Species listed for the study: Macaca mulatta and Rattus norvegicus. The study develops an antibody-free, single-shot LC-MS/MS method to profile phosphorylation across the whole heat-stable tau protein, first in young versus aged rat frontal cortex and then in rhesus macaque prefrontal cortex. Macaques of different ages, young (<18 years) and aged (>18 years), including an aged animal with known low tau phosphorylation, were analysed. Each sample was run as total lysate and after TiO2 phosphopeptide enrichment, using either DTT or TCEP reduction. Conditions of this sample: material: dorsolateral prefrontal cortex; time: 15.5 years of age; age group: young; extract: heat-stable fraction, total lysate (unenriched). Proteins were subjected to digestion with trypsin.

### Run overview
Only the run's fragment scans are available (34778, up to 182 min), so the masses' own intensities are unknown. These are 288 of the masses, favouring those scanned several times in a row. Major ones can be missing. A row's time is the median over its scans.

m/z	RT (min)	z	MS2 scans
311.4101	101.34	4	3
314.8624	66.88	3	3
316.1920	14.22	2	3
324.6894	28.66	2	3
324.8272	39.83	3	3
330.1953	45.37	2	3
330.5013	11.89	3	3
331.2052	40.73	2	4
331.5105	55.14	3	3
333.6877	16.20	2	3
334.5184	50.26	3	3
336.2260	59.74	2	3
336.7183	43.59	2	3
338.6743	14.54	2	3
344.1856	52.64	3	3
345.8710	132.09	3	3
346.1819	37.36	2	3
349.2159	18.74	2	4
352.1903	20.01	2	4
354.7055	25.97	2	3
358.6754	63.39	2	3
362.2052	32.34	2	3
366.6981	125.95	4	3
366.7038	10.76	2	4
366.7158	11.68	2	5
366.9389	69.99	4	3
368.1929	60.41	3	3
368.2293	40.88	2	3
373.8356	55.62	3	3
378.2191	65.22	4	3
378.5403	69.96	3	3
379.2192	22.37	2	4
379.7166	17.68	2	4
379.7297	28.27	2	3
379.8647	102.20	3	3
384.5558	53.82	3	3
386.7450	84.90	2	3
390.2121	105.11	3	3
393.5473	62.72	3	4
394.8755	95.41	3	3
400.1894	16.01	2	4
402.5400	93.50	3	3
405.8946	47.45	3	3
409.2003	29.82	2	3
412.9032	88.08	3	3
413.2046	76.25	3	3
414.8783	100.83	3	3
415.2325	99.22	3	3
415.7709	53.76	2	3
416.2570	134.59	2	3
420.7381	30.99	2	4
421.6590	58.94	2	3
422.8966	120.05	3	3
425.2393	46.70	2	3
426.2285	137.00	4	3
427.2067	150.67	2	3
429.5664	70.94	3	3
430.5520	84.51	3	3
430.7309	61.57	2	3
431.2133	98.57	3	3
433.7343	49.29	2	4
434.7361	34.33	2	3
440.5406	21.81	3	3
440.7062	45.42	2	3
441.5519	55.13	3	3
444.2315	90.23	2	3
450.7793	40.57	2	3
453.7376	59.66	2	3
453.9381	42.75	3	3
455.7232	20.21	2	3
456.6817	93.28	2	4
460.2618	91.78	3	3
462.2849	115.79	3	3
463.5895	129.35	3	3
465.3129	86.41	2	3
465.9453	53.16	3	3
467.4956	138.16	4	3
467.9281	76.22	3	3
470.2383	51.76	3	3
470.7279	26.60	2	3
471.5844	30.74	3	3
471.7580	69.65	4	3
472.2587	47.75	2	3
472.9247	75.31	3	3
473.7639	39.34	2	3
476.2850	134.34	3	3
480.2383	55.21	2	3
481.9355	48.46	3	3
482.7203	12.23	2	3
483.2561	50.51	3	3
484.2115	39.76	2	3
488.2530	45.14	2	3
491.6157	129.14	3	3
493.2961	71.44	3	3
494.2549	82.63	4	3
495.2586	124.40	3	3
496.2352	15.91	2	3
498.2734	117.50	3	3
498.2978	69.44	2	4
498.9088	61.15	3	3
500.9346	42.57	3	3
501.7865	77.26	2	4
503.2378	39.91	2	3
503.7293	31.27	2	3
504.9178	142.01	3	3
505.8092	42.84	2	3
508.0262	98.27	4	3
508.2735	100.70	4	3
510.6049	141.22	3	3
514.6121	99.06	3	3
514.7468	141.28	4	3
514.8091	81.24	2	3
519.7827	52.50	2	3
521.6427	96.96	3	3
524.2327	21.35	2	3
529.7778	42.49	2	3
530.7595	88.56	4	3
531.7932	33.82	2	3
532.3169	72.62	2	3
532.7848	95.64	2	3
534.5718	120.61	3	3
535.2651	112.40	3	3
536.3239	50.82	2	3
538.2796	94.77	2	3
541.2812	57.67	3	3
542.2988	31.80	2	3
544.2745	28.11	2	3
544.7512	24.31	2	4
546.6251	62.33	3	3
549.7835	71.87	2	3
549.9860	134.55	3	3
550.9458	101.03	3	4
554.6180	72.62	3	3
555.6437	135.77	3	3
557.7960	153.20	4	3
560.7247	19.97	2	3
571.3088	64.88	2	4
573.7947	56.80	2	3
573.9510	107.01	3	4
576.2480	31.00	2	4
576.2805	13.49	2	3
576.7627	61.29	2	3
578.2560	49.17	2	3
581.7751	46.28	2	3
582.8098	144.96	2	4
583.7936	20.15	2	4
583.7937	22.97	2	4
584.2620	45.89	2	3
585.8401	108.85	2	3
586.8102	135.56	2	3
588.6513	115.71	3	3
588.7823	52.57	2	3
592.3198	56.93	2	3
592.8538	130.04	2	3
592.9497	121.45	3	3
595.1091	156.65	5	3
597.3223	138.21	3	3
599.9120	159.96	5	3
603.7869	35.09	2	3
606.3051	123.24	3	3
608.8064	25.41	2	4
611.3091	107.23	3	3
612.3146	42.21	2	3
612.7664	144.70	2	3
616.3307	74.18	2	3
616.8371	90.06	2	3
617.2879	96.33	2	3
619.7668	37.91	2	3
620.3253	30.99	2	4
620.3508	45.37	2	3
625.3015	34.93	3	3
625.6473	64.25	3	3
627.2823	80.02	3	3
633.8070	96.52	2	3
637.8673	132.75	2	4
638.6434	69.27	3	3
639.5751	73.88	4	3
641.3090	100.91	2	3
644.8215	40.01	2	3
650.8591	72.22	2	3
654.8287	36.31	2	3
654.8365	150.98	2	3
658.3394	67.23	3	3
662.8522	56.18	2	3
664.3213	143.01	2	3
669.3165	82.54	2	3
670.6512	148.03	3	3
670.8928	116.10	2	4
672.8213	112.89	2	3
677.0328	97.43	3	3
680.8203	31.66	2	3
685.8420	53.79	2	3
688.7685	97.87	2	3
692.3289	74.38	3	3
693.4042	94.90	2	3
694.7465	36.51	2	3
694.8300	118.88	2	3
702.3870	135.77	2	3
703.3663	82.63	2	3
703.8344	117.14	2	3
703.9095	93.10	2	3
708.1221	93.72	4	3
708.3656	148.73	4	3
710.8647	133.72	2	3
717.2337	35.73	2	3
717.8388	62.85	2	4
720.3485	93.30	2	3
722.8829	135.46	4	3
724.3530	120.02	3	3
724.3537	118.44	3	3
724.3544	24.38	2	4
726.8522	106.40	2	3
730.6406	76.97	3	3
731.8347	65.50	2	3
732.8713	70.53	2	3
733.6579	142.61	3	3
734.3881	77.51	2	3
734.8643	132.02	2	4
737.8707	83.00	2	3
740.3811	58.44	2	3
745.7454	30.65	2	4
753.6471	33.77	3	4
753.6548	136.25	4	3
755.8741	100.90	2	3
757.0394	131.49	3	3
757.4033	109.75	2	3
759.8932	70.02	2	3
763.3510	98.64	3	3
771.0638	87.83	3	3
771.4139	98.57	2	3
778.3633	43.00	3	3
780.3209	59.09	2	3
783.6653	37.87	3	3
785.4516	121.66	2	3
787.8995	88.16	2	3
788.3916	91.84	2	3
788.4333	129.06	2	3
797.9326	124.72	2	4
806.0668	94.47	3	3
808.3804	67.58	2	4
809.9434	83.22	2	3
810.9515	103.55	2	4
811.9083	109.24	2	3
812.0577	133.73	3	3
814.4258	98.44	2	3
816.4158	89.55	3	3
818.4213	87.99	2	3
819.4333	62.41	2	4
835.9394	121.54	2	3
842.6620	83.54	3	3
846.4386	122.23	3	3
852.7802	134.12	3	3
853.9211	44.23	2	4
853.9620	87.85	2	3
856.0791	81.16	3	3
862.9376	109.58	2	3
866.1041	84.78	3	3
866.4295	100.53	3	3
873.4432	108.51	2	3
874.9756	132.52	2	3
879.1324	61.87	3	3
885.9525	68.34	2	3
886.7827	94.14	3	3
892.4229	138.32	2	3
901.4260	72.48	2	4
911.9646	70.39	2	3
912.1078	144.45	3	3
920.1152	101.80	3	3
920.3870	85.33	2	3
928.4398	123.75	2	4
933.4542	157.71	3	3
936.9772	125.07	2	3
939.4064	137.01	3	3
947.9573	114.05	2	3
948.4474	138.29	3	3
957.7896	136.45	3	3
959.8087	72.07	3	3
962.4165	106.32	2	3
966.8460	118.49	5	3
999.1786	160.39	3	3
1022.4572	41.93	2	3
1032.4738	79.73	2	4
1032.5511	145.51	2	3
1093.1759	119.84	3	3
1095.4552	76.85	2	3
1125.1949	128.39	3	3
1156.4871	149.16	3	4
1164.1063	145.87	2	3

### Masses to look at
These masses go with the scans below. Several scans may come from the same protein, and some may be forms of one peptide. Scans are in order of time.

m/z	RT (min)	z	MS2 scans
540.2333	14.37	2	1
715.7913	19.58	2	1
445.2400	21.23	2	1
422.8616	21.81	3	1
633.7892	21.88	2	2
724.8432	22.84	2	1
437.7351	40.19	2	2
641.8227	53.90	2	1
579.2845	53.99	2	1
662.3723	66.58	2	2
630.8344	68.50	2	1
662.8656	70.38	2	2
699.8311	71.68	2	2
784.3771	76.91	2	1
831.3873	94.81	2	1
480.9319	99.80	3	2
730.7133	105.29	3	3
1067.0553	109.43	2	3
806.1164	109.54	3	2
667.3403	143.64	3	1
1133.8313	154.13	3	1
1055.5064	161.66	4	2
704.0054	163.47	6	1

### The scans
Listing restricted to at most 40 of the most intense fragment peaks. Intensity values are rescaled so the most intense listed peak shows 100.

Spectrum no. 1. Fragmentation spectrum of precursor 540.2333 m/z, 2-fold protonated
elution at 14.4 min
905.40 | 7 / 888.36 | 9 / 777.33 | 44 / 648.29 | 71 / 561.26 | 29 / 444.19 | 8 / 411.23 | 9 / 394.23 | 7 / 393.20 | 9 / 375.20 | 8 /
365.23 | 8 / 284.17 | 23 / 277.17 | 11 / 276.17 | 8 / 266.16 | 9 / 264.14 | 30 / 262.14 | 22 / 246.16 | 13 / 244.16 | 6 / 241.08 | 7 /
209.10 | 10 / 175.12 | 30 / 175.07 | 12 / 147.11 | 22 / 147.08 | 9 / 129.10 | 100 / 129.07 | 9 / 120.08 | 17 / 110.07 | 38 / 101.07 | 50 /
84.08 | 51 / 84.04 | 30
What each peak is: 84.04 Imm-E-18, 101.07 Imm-Q, 147.08 a2, 175.07 b2, 175.12 y1, 246.16 y2, 375.20 y3, 444.19 y8-18^2, 561.26 y5, 648.29 y6, 777.33 y7, 888.36 y8-17, 905.40 y8
Candidate peptides:
- SSQESGEEAR (secure, 99%)

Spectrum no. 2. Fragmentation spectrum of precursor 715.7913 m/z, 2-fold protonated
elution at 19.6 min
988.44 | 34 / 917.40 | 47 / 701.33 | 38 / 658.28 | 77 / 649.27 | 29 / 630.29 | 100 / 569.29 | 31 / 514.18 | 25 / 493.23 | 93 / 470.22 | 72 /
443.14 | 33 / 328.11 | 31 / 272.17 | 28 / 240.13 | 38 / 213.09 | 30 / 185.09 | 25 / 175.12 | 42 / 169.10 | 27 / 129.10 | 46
What each peak is: 175.12 y1, 185.09 a2, 213.09 b2, 328.11 b3, 443.14 b4, 493.23 y5, 514.18 b5, 630.29 y6, 649.27 y13-18^2, 658.28 y13^2, 701.33 y7, 917.40 y9, 988.44 y10
Candidate peptides:
- DPDDASEAHGSSSR (secure, 99%)

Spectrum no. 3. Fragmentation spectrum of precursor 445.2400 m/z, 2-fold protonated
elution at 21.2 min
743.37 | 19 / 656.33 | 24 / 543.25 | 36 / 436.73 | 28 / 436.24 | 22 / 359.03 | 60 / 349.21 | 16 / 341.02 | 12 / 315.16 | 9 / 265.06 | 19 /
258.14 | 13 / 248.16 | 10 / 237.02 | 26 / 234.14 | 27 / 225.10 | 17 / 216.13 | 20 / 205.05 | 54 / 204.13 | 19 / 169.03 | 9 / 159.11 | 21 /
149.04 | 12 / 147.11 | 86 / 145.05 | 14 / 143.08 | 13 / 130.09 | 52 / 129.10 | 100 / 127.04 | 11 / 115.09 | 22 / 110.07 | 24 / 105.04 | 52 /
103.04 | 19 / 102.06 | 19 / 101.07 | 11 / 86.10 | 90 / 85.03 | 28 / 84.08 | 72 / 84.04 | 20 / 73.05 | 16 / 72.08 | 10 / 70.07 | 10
What each peak is: nothing assigned
Candidate peptides: no peptide assigned

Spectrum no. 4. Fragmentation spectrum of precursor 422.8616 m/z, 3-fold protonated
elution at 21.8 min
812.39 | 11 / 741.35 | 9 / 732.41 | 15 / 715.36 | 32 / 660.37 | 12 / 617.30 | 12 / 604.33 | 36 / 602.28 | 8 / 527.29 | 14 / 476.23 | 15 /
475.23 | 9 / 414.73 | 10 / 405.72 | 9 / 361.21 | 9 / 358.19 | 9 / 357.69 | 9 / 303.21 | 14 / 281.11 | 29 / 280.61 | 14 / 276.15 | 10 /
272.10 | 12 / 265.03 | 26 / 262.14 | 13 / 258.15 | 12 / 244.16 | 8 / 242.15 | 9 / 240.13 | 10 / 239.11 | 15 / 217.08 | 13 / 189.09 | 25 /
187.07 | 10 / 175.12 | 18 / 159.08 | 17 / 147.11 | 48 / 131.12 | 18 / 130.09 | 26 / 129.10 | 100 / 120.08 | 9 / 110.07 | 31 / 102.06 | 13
What each peak is: 102.06 Imm-E, 110.07 Imm-H, 129.10 y1-18, 130.09 y1-17, 147.11 y1, 189.09 a2, 217.08 b2, 258.15 y2-18, 276.15 y2, 475.23 y9^2, 476.23 y4, 741.35 y7, 812.39 y8
Candidate peptides:
- SETHAAGHAEEK (secure, 99%)

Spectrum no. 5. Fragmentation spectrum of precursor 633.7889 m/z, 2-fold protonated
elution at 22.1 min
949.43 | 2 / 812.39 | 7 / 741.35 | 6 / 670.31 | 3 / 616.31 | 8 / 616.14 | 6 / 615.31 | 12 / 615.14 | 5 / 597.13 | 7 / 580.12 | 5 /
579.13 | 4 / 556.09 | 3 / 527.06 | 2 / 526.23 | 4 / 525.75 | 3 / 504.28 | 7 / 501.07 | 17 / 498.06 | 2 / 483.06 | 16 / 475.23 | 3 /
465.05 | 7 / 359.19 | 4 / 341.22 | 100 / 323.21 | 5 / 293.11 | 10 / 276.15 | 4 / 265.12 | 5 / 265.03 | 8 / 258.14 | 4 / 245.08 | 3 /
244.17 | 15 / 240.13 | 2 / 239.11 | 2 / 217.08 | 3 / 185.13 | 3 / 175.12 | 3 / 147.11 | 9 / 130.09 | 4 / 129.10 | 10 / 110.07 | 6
Same neutral mass as scan 4, in a different charge state and at about the same time. Shared peaks include scan 4's b2, y1, y2, y7, y8 and y9^2.
What each peak is: 110.07 Imm-H, 129.10 y1-18, 130.09 y1-17, 147.11 y1, 217.08 b2, 258.14 y2-18, 276.15 y2, 475.23 y9^2, 525.75 y10^2, 526.23 b5, 670.31 y6, 741.35 y7, 812.39 y8, 949.43 y9
Candidate peptides:
- SETHAAGHAEEK (secure, 99%)

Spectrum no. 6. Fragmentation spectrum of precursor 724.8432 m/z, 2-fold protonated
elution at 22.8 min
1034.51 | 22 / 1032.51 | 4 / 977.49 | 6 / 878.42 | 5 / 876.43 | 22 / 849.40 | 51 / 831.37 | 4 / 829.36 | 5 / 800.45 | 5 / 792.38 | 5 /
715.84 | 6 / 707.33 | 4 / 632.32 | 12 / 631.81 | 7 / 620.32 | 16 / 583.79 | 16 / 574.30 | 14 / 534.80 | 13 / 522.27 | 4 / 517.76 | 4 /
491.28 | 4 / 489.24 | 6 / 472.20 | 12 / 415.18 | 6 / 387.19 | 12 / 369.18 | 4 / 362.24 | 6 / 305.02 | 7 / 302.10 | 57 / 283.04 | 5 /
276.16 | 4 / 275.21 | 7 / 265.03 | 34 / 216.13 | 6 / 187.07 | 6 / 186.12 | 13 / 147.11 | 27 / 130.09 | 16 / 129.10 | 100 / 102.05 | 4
What each peak is: 102.05 Imm-E, 129.10 y1-18, 130.09 y1-17, 147.11 y1, 186.12 int(GK), 187.07 b2, 216.13 int(SK), 275.21 y2, 302.10 b3, 362.24 y3, 387.19 a4, 415.18 b4, 472.20 b5, 489.24 y9^2, 491.28 y4, 517.76 y10^2, 574.30 y11^2, 620.32 y5, 631.81 y12^2, 715.84 parent-18^2, 792.38 y7, 829.36 b9, 831.37 y8-18, 849.40 y8, 977.49 y9, 1034.51 y10
Candidate peptides:
- ADDLGKGGN[Deamidated]EESKK (secure, 99%)

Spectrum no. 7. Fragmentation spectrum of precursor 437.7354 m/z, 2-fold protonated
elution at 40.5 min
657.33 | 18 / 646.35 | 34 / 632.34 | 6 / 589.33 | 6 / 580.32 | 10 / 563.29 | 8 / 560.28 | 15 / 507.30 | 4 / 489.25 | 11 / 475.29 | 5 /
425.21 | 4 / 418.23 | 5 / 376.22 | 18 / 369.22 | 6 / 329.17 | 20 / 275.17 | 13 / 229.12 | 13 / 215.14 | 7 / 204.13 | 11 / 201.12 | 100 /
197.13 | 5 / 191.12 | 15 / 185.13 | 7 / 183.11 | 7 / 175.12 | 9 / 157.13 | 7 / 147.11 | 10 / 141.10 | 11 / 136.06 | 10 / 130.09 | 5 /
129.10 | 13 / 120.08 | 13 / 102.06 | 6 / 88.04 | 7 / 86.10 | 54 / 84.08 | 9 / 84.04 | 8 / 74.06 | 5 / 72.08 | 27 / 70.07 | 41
What each peak is: 72.08 Imm-V, 74.06 Imm-T, 84.08 Imm-K-17, 86.10 Imm-L/I, 88.04 a1, 129.10 y1-18, 130.09 y1-17, 147.11 y1, 201.12 a2, 204.13 y2, 229.12 b2, 275.17 y3, 376.22 y4, 475.29 y5, 589.33 y6, 646.35 y7
Candidate peptides:
- DLGNVTAGK (secure, 99%)

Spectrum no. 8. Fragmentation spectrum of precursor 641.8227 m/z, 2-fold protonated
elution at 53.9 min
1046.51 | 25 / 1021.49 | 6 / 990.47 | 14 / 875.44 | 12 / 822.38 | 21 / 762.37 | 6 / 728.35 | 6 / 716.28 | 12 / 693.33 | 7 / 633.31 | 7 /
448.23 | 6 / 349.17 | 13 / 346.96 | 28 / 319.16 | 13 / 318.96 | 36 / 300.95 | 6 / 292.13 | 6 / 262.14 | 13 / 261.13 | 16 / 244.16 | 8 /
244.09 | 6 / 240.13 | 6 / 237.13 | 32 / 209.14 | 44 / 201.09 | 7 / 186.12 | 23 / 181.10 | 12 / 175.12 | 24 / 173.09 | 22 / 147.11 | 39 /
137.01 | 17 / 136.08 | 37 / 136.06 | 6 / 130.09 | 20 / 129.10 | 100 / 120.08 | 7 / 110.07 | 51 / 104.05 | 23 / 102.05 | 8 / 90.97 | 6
What each peak is: 110.07 Imm-H, 209.14 a2, 237.13 b2, 262.14 y2, 319.16 y3, 633.31 parent-17^2, 693.33 b7, 1021.49 b11, 1046.51 y11
Candidate peptides:
- HVGDLGNVTAGKD (favoured, 70%)

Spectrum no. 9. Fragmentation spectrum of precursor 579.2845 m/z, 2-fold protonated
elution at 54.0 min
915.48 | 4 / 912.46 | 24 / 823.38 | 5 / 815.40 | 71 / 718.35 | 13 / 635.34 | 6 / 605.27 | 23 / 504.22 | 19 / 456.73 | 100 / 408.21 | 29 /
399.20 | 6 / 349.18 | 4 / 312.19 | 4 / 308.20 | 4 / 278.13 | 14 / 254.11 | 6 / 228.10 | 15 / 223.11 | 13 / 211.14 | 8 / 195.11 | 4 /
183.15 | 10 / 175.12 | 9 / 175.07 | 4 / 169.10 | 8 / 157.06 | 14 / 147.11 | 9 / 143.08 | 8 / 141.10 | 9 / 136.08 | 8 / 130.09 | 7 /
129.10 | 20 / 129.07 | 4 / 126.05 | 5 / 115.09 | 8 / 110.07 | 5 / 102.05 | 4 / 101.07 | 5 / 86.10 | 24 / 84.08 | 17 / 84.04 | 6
What each peak is: 84.04 Imm-E-18, 86.10 Imm-L/I, 102.05 Imm-E, 141.10 int(AP-28), 157.06 b2-18, 169.10 int(AP), 175.07 b2, 175.12 y1, 183.15 int(PI-28), 195.11 int(PP), 211.14 int(PI), 228.10 b3-18, 278.13 y2, 308.20 int(PPI), 312.19 int(PIT), 399.20 y7-18^2, 408.21 y7^2, 456.73 y8^2, 504.22 y4, 605.27 y5, 635.34 int(PPITPE), 718.35 y6, 815.40 y7, 912.46 y8
Candidate peptides:
- SSAPPITPECR (secure, 99%)

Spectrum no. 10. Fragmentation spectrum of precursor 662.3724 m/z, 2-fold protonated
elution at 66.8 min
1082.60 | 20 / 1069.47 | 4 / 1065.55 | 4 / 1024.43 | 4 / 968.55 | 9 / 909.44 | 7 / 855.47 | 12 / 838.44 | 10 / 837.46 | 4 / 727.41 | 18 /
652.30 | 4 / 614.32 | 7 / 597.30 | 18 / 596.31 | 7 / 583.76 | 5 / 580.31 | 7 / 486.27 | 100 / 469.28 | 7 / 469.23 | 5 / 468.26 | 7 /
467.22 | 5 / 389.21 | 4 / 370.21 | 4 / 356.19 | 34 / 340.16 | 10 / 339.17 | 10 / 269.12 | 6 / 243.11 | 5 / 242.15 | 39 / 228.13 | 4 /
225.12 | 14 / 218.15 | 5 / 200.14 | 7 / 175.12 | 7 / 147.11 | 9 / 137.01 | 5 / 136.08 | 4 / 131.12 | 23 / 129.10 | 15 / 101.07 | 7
What each peak is: 101.07 Imm-Q, 129.10 y1-18, 147.11 y1, 200.14 y2-18, 218.15 y2, 225.12 b2-17, 228.13 int(NL), 242.15 b2, 243.11 int(QN), 269.12 int(PGN), 339.17 b3-17, 340.16 int(PGNA), 356.19 b3, 370.21 int(QLQ), 389.21 y4, 469.23 y5-17, 469.28 b4, 486.27 y5, 580.31 b5-17, 597.30 y6-17, 614.32 y6, 727.41 y7, 838.44 y8-17, 855.47 y8, 968.55 y9, 1082.60 y10
Candidate peptides:
- LQNLQLQPGNAK (secure, 99%)

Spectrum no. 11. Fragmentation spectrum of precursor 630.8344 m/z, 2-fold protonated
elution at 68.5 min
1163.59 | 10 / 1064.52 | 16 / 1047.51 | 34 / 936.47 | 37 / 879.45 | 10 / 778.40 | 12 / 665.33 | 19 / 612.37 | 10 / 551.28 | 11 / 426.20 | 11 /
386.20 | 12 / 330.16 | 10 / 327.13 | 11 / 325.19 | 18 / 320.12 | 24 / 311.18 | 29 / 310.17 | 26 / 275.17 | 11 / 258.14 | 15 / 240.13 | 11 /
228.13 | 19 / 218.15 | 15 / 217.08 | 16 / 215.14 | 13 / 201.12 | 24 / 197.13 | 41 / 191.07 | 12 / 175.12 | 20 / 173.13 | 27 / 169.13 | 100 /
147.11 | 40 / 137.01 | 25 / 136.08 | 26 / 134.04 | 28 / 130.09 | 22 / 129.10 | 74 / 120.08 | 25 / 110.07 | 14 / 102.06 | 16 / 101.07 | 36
What each peak is: 101.07 Imm-Q, 102.06 Imm-E, 120.08 Imm-F, 129.10 y1-18, 130.09 y1-17, 147.11 y1, 169.13 a2, 197.13 b2, 215.14 int(TI), 228.13 int(VQ), 258.14 y2-17, 275.17 y2, 325.19 b3, 386.20 y3-18, 551.28 y4, 665.33 y5, 778.40 y6, 879.45 y7, 936.47 y8, 1047.51 y9-17, 1064.52 y9, 1163.59 y10
Candidate peptides:
- PVQGTINFEQK (secure, 99%)

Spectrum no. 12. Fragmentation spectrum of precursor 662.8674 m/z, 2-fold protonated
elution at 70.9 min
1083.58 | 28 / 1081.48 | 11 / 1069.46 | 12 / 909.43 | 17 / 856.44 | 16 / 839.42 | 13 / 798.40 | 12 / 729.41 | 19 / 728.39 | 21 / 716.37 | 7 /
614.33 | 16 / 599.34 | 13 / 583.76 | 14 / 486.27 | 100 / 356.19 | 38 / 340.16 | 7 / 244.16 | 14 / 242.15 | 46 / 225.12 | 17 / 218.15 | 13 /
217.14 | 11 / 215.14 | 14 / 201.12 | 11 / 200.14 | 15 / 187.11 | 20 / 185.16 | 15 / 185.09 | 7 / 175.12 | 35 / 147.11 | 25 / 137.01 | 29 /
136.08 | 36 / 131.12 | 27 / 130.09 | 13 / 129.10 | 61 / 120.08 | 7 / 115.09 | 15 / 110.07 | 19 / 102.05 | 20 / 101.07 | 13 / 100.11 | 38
Relative to scan 10, the neutral mass is about 0.99 Da heavier. The peaks in common include scan 10's b2, b3, y1, y2 and y5. Shifted by that mass: scan 10's y7 to 728.39, y8 to 856.44, y10 to 1083.58.
What each peak is: 101.07 Imm-Q, 129.10 y1-18, 130.09 y1-17, 147.11 y1, 200.14 y2-18, 201.12 y2-17, 218.15 y2, 225.12 b2-17, 242.15 b2, 340.16 int(PGNA), 356.19 b3, 486.27 y5, 728.39 y7, 839.42 y8-17, 856.44 y8, 1083.58 y10
Candidate peptides:
- LQNLQLQ[Deamidated]PGNAK (favoured, 80%)

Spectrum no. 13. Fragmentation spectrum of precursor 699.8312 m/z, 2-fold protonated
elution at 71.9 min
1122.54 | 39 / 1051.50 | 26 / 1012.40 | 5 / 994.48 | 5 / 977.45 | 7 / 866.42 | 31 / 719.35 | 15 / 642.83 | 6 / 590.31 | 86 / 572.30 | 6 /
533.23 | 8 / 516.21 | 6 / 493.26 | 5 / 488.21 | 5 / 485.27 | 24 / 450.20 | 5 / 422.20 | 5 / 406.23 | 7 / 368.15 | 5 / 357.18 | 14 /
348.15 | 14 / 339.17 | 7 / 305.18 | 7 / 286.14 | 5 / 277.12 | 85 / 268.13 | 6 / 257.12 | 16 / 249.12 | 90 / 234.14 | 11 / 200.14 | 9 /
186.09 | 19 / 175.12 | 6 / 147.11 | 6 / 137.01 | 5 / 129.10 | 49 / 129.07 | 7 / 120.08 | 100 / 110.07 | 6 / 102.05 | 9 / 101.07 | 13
What each peak is: 101.07 Imm-Q, 102.05 Imm-E, 120.08 Imm-F, 129.07 int(AG), 186.09 int(GQ), 200.14 int(AK), 234.14 y2, 249.12 a2, 257.12 int(AGQ), 277.12 b2, 305.18 y3, 348.15 b3, 357.18 int(PSTA), 406.23 y4, 485.27 int(PSTAK), 493.26 y5, 516.21 b5-17, 533.23 b5, 572.30 y6-18, 590.31 y6, 719.35 y7, 866.42 y8, 977.45 y9-17, 994.48 y9, 1051.50 y10, 1122.54 y11
Candidate peptides:
- FEAGQFEPSTAKS (secure, 99%)

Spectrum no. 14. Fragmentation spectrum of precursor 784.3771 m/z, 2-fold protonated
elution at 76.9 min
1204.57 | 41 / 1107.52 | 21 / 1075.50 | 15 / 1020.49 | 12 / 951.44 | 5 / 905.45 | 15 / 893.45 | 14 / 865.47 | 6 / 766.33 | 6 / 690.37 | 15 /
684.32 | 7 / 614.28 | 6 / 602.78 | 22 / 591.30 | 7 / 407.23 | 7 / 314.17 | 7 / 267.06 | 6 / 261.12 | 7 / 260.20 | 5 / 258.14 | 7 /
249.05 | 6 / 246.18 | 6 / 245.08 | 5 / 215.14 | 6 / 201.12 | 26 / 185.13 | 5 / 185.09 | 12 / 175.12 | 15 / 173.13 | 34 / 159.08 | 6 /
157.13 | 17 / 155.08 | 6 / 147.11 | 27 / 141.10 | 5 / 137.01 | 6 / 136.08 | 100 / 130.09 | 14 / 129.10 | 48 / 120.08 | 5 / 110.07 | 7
What each peak is: 129.10 y1-18, 130.09 y1-17, 136.08 Imm-Y, 147.11 y1, 173.13 a2, 185.09 int(PS), 201.12 b2, 246.18 y2, 261.12 int(YP), 591.30 y5, 602.78 y11^2, 614.28 int(PSN[Deamidated]SQV), 684.32 y12^2, 690.37 y6, 905.45 y8, 1020.49 y9, 1107.52 y10, 1204.57 y11
Candidate peptides:
- SLYPSN[Deamidated]SQVSEEVK (probable, 95%)

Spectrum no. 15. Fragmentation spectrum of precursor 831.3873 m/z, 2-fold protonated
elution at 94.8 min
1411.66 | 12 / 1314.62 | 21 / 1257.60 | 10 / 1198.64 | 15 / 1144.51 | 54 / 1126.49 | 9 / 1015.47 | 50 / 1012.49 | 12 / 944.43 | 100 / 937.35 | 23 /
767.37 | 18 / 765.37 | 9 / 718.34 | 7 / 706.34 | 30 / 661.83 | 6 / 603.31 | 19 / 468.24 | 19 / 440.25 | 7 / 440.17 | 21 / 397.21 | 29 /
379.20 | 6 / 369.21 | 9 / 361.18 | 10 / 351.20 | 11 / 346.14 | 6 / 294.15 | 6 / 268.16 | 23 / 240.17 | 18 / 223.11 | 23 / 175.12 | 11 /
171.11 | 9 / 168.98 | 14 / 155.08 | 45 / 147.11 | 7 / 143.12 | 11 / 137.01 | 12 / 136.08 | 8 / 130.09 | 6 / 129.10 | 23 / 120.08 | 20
What each peak is: 136.08 Imm-Y, 143.12 int(GI-28), 155.08 int(PG), 171.11 int(GI), 175.12 y1, 223.11 a2, 268.16 int(PGI), 361.18 y3, 397.21 int(PGIQ[Deamidated]), 468.24 int(PGIQ[Deamidated]A), 603.31 y5, 706.34 y13^2, 718.34 b7, 944.43 b9, 1015.47 y9, 1126.49 y10-18, 1144.51 y10, 1257.60 y11, 1314.62 y12, 1411.66 y13
Candidate peptides:
- SYPGIQ[Deamidated]APEDLEGER (secure, 99%)

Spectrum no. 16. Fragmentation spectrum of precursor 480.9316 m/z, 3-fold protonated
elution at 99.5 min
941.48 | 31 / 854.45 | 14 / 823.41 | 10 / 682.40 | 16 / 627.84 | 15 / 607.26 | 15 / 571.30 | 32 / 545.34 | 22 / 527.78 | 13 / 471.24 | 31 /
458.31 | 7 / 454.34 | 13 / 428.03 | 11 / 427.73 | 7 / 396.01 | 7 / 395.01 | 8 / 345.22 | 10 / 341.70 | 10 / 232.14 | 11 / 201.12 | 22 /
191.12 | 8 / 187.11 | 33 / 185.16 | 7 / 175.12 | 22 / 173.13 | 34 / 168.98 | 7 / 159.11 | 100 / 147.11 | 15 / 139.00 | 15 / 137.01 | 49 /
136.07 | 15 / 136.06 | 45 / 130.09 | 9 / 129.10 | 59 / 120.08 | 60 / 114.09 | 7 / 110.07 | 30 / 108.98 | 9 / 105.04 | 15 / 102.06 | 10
What each peak is: 110.07 Imm-H, 159.11 a2, 173.13 int(IS-28), 175.12 y1, 187.11 b2, 201.12 int(IS), 232.14 y2, 341.70 y6^2, 345.22 y3, 427.73 y8^2, 458.31 y4, 471.24 y9^2, 527.78 y10^2, 545.34 y5, 571.30 y11^2, 627.84 y12^2, 682.40 y6, 854.45 y8, 941.48 y9
Candidate peptides:
- SVISLSGDHSIIGR (secure, 99%)

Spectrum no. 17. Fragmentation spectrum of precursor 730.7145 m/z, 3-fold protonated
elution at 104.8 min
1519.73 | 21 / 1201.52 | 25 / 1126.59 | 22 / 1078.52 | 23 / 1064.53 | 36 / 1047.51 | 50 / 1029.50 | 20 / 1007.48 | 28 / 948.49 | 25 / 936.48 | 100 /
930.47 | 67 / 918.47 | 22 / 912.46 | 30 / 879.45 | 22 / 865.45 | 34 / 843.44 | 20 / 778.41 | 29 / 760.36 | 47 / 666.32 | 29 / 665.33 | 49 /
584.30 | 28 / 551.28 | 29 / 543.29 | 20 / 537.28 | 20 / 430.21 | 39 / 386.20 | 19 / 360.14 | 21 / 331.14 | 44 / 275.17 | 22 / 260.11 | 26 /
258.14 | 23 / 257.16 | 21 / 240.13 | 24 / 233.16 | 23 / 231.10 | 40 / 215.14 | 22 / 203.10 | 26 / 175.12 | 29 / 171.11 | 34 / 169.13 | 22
Against scan 11, this peptide measures about 929.47 Da heavier. Shared peaks include that scan's y2, y4, y5, y6, y7, y8 and y9. Moved by the same mass: that scan's b2 to 1126.59 (b11 here).
What each peak is: 171.11 b2, 215.14 int(TI), 257.16 y2-18, 258.14 y2-17, 260.11 int(VC[Carbamidomethyl]), 275.17 y2, 331.14 b3, 386.20 y3-18, 430.21 b4, 543.29 b5, 551.28 y4, 665.33 y5, 760.36 y14^2, 778.41 y6, 843.44 b8, 879.45 y7, 912.46 b9-18, 918.47 y8-18, 930.47 b9, 936.48 y8, 1047.51 y9-17, 1064.53 y9, 1126.59 b11, 1519.73 y14
Candidate peptides:
- AVC[Carbamidomethyl]VLKGDSPVQGTINFEQK (secure, 99%)

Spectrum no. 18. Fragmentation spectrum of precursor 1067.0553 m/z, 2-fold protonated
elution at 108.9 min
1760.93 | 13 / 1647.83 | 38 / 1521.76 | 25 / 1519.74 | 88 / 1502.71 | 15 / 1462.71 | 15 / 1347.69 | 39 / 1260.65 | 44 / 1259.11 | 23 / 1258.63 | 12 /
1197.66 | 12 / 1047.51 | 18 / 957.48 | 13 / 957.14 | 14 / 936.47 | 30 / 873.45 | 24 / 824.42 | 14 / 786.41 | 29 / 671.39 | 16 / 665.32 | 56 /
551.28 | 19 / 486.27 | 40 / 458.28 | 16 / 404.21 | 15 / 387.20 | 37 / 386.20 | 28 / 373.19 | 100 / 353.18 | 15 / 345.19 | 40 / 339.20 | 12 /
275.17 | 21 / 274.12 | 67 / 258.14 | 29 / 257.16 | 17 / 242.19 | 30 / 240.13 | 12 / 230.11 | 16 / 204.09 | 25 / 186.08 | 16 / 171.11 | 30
Compared with scan 17, the neutral mass is about 57.03 Da lighter. The peaks in common include that scan's b2, y2, y4, y5, y8 and y14. Moved by the same mass: scan 17's b3 to 274.12, b4 to 373.19, b5 to 486.27, b8 to 786.41, b9 to 873.45.
What each peak is: 171.11 b2, 242.19 int(LK), 257.16 y2-18, 258.14 y2-17, 274.12 b3, 275.17 y2, 345.19 a4, 373.19 b4, 386.20 y3-18, 404.21 y3, 458.28 a5, 486.27 b5, 551.28 y4, 665.32 y5, 671.39 b7, 786.41 b8, 824.42 y15^2, 873.45 b9, 936.47 y8, 1047.51 y9-17, 1260.65 y11, 1347.69 y12, 1462.71 y13, 1502.71 y14-17, 1519.74 y14, 1647.83 y15
Candidate peptides:
- AVCVLKGDSPVQGTINFEQK (secure, 99%)

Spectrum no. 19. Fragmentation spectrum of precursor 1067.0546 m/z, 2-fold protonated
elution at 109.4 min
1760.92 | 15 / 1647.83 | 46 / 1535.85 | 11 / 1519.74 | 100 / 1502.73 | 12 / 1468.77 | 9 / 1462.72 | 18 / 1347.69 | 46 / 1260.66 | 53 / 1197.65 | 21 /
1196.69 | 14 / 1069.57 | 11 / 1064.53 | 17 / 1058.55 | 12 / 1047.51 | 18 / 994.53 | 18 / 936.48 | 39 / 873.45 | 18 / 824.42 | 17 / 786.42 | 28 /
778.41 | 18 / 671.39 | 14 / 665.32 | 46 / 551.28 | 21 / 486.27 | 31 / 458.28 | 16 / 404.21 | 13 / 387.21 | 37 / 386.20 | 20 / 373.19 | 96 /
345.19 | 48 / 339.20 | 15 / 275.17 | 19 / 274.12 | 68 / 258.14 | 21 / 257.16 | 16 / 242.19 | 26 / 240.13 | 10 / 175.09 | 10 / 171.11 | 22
Same precursor as scan 18. The peaks in common include that scan's y5, y8, y11, y12, y13, y14, y15 and y15^2.
What each peak is: 171.11 b2, 242.19 int(LK), 257.16 y2-18, 258.14 y2-17, 274.12 b3, 275.17 y2, 345.19 a4, 373.19 b4, 386.20 y3-18, 404.21 y3, 458.28 a5, 486.27 b5, 551.28 y4, 665.32 y5, 671.39 b7, 778.41 y6, 786.42 b8, 824.42 y15^2, 873.45 b9, 936.48 y8, 1047.51 y9-17, 1064.53 y9, 1069.57 b11, 1260.66 y11, 1347.69 y12, 1462.72 y13, 1468.77 b15, 1519.74 y14, 1647.83 y15, 1760.92 y16
Candidate peptides:
- AVCVLKGDSPVQGTINFEQK (secure, 99%)

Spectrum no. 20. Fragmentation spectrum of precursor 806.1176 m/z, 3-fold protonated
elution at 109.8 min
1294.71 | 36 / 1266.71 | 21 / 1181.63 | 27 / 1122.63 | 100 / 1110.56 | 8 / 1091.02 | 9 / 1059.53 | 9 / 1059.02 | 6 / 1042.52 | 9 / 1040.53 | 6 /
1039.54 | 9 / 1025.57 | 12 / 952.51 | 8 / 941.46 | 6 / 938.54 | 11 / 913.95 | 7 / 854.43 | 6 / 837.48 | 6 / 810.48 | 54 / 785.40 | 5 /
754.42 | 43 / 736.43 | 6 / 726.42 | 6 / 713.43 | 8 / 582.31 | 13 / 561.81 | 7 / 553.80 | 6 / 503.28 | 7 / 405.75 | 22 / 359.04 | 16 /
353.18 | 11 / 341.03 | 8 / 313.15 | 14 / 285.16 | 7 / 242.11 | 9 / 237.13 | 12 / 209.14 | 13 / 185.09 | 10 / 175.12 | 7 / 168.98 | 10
What each peak is: 175.12 y1, 185.09 int(PS), 237.13 b2-17, 242.11 int(PSG), 313.15 int(PSGA), 405.75 y8^2, 503.28 b11-18^2, 553.80 b12-18^2, 561.81 y12^2, 582.31 b13-18^2, 713.43 y7, 726.42 a8, 754.42 b8, 810.48 y8, 938.54 y10, 952.51 b10, 1025.57 y11, 1122.63 y12, 1181.63 b13, 1266.71 a14, 1294.71 b14
Candidate peptides:
- RPASTAGLPTATGLPSGAPPGVATIR (probable, 90%)

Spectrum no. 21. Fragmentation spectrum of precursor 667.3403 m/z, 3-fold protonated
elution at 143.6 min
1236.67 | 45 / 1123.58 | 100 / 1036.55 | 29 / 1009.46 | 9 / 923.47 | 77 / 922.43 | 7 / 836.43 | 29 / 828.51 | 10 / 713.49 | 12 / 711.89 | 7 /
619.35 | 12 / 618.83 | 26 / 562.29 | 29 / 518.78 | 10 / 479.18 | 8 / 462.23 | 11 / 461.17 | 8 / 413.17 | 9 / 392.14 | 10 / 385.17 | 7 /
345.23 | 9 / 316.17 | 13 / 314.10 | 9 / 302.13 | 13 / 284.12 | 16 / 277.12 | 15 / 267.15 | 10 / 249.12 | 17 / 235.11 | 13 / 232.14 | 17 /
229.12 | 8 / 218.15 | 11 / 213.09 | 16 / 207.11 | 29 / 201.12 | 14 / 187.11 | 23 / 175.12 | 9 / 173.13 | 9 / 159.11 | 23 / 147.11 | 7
Relative to scan 16, this peptide measures about 559.23 Da heavier. Recurring here: scan 16's y1, y2 and y3.
What each peak is: 159.11 a2, 173.13 int(IS-28), 175.12 y1, 187.11 b2, 201.12 int(IS), 207.11 int(SF-28), 232.14 y2, 235.11 int(SF), 249.12 int(FE-28), 277.12 int(FE), 284.12 int(DSV-18), 302.13 int(DSV), 316.17 b3-18, 345.23 y3, 392.14 int(FED), 462.23 y9^2, 479.18 int(SFED), 518.78 y10^2, 562.29 y11^2, 618.83 y12^2, 711.89 y14^2, 836.43 y8, 923.47 y9, 1036.55 y10, 1123.58 y11, 1236.67 y12
Candidate peptides:
- VSFEDSVISLSGD[Dehydrated]HSIIGR (favoured, 75%)
- VSFEDSVISLSGDHS[Dehydrated]IIGR (outside chance, 10%)
Positional isomers that this scan does not fully resolve.

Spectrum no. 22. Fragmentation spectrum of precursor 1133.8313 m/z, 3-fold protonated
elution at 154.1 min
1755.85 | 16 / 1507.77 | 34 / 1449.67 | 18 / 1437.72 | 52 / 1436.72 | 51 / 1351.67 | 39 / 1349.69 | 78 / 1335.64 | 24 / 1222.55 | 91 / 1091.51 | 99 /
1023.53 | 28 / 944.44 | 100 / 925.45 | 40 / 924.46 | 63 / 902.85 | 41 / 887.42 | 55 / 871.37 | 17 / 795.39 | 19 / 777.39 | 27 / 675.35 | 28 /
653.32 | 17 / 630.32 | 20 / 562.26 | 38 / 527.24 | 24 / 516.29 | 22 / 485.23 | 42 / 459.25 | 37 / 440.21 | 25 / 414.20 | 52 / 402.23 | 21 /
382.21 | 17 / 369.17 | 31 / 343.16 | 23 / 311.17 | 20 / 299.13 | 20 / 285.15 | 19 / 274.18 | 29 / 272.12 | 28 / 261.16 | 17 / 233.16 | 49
What each peak is: 233.16 a2, 261.16 b2, 299.13 int(PNS), 402.23 y4, 459.25 y5, 527.24 int(PNSLD), 562.26 y6, 675.35 y7, 887.42 y9, 944.44 y10, 1091.51 y11, 1222.55 y12, 1335.64 y13, 1449.67 y14
Candidate peptides:
- LFPNSLDQTDMHGDSEYNIMFGPDICGPGTK (probable, 90%)

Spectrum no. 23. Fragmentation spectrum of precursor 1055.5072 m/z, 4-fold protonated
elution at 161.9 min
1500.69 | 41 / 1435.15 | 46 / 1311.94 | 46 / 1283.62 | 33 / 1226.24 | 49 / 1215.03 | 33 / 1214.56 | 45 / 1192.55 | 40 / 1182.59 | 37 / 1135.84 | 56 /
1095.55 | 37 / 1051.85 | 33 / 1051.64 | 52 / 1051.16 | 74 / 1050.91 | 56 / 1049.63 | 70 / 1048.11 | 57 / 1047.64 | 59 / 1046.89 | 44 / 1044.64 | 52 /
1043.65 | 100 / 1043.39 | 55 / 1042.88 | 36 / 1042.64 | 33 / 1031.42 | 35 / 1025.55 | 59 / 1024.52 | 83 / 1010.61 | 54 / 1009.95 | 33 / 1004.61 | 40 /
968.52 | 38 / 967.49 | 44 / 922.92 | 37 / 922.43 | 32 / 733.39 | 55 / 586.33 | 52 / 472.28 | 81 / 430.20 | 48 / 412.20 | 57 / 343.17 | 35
What each peak is: 343.17 b3, 412.20 b4-18, 430.20 b4, 472.28 y4, 586.33 y5, 733.39 y6, 922.43 y17^2, 967.49 y8, 1024.52 y9, 1095.55 y10, 1135.84 y31^3, 1182.59 y11, 1192.55 y33^3, 1226.24 y34^3, 1283.62 y12, 1311.94 y37^3, 1500.69 y14
Candidate peptides:
- VWGSITGLTEGLHGFHVHQFGDNTQGC[Carbamidomethyl]TSAGPHFNPLSR (probable, 90%)

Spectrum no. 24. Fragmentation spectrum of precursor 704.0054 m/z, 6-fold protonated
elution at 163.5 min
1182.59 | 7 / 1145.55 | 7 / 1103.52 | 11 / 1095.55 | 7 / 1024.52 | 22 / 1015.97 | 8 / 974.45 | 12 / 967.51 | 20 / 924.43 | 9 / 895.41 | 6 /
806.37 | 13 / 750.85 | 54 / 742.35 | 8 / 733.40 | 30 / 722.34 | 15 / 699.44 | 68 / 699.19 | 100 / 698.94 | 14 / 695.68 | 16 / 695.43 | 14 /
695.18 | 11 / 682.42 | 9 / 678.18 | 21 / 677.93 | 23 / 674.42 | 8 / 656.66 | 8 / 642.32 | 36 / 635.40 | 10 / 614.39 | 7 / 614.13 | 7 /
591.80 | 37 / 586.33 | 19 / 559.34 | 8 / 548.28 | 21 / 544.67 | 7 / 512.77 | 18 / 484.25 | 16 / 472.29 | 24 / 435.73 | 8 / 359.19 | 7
Same neutral mass as scan 23, at another charge, but 2 min later. Recurring here: scan 23's y4, y5, y6, y8, y9, y10 and y11.
What each peak is: 359.19 int(GSIT), 435.73 y7^2, 472.29 y4, 484.25 y8^2, 512.77 y9^2, 548.28 y10^2, 586.33 y5, 591.80 y11^2, 642.32 y12^2, 722.34 y13^2, 733.40 y6, 750.85 y14^2, 806.37 y15-17^2, 967.51 y8, 1024.52 y9, 1095.55 y10, 1182.59 y11
Candidate peptides:
- VWGSITGLTEGLHGFHVHQFGDNTQGC[Carbamidomethyl]TSAGPHFNPLSR (probable, 90%)

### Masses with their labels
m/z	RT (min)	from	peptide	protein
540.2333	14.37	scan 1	SSQESGEEAR	CHGB
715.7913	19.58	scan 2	DPDDASEAHGSSSR	CHGB
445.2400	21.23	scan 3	not assigned	-
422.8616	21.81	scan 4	SETHAAGHAEEK	CHGB
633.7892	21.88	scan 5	SETHAAGHAEEK	CHGB
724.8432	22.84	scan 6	ADDLGKGGN[Deamidated]EESKK	SOD1
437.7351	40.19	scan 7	DLGNVTAGK	SOD1
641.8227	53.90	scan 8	HVGDLGNVTAGKD (uncertain)	SOD1, if the peptide is right
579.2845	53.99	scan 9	SSAPPITPECR	CHGB
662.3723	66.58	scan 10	LQNLQLQPGNAK	SCP2
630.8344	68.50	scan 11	PVQGTINFEQK	SOD1
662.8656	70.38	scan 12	LQNLQLQ[Deamidated]PGNAK (uncertain)	SCP2, if the peptide is right
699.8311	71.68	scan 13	FEAGQFEPSTAKS	Cytochrome c oxidase assembly factor 6 homolog (A0A8J8YG66)
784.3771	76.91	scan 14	SLYPSN[Deamidated]SQVSEEVK	CHGB
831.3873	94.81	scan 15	SYPGIQ[Deamidated]APEDLEGER	CHGB
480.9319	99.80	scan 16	SVISLSGDHSIIGR	SOD1
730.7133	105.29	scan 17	AVC[Carbamidomethyl]VLKGDSPVQGTINFEQK	SOD1
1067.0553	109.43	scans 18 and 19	AVCVLKGDSPVQGTINFEQK	SOD1
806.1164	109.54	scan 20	RPASTAGLPTATGLPSGAPPGVATIR	MTSS2
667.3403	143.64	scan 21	VSFEDSVISLSGD[Dehydrated]HSIIGR (site uncertain)	SOD1
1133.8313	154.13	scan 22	LFPNSLDQTDMHGDSEYNIMFGPDICGPGTK	CALR
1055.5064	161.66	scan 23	VWGSITGLTEGLHGFHVHQFGDNTQGC[Carbamidomethyl]TSAGPHFNPLSR	SOD1
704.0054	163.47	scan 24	VWGSITGLTEGLHGFHVHQFGDNTQGC[Carbamidomethyl]TSAGPHFNPLSR	SOD1

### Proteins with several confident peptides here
- Scans 1, 2, 4, 5, 9, 14 and 15: 6 peptides of Secretogranin-1 (CHGB, A0A5F8A667). These scans cover residues 101-111, 141-154, 193-206, 270-281, 288-297 and 400-414 of its 730 residues.
- Scans 6, 7, 11, 16, 17, 18, 19, 21, 23 and 24: 7 peptides of Superoxide dismutase [Cu-Zn] (SOD1, Q8HXQ0). These scans cover residues 5-24, 32-70, 84-92, 98-116 and 124-137 of its 154 residues. Scan 8 may belong here too.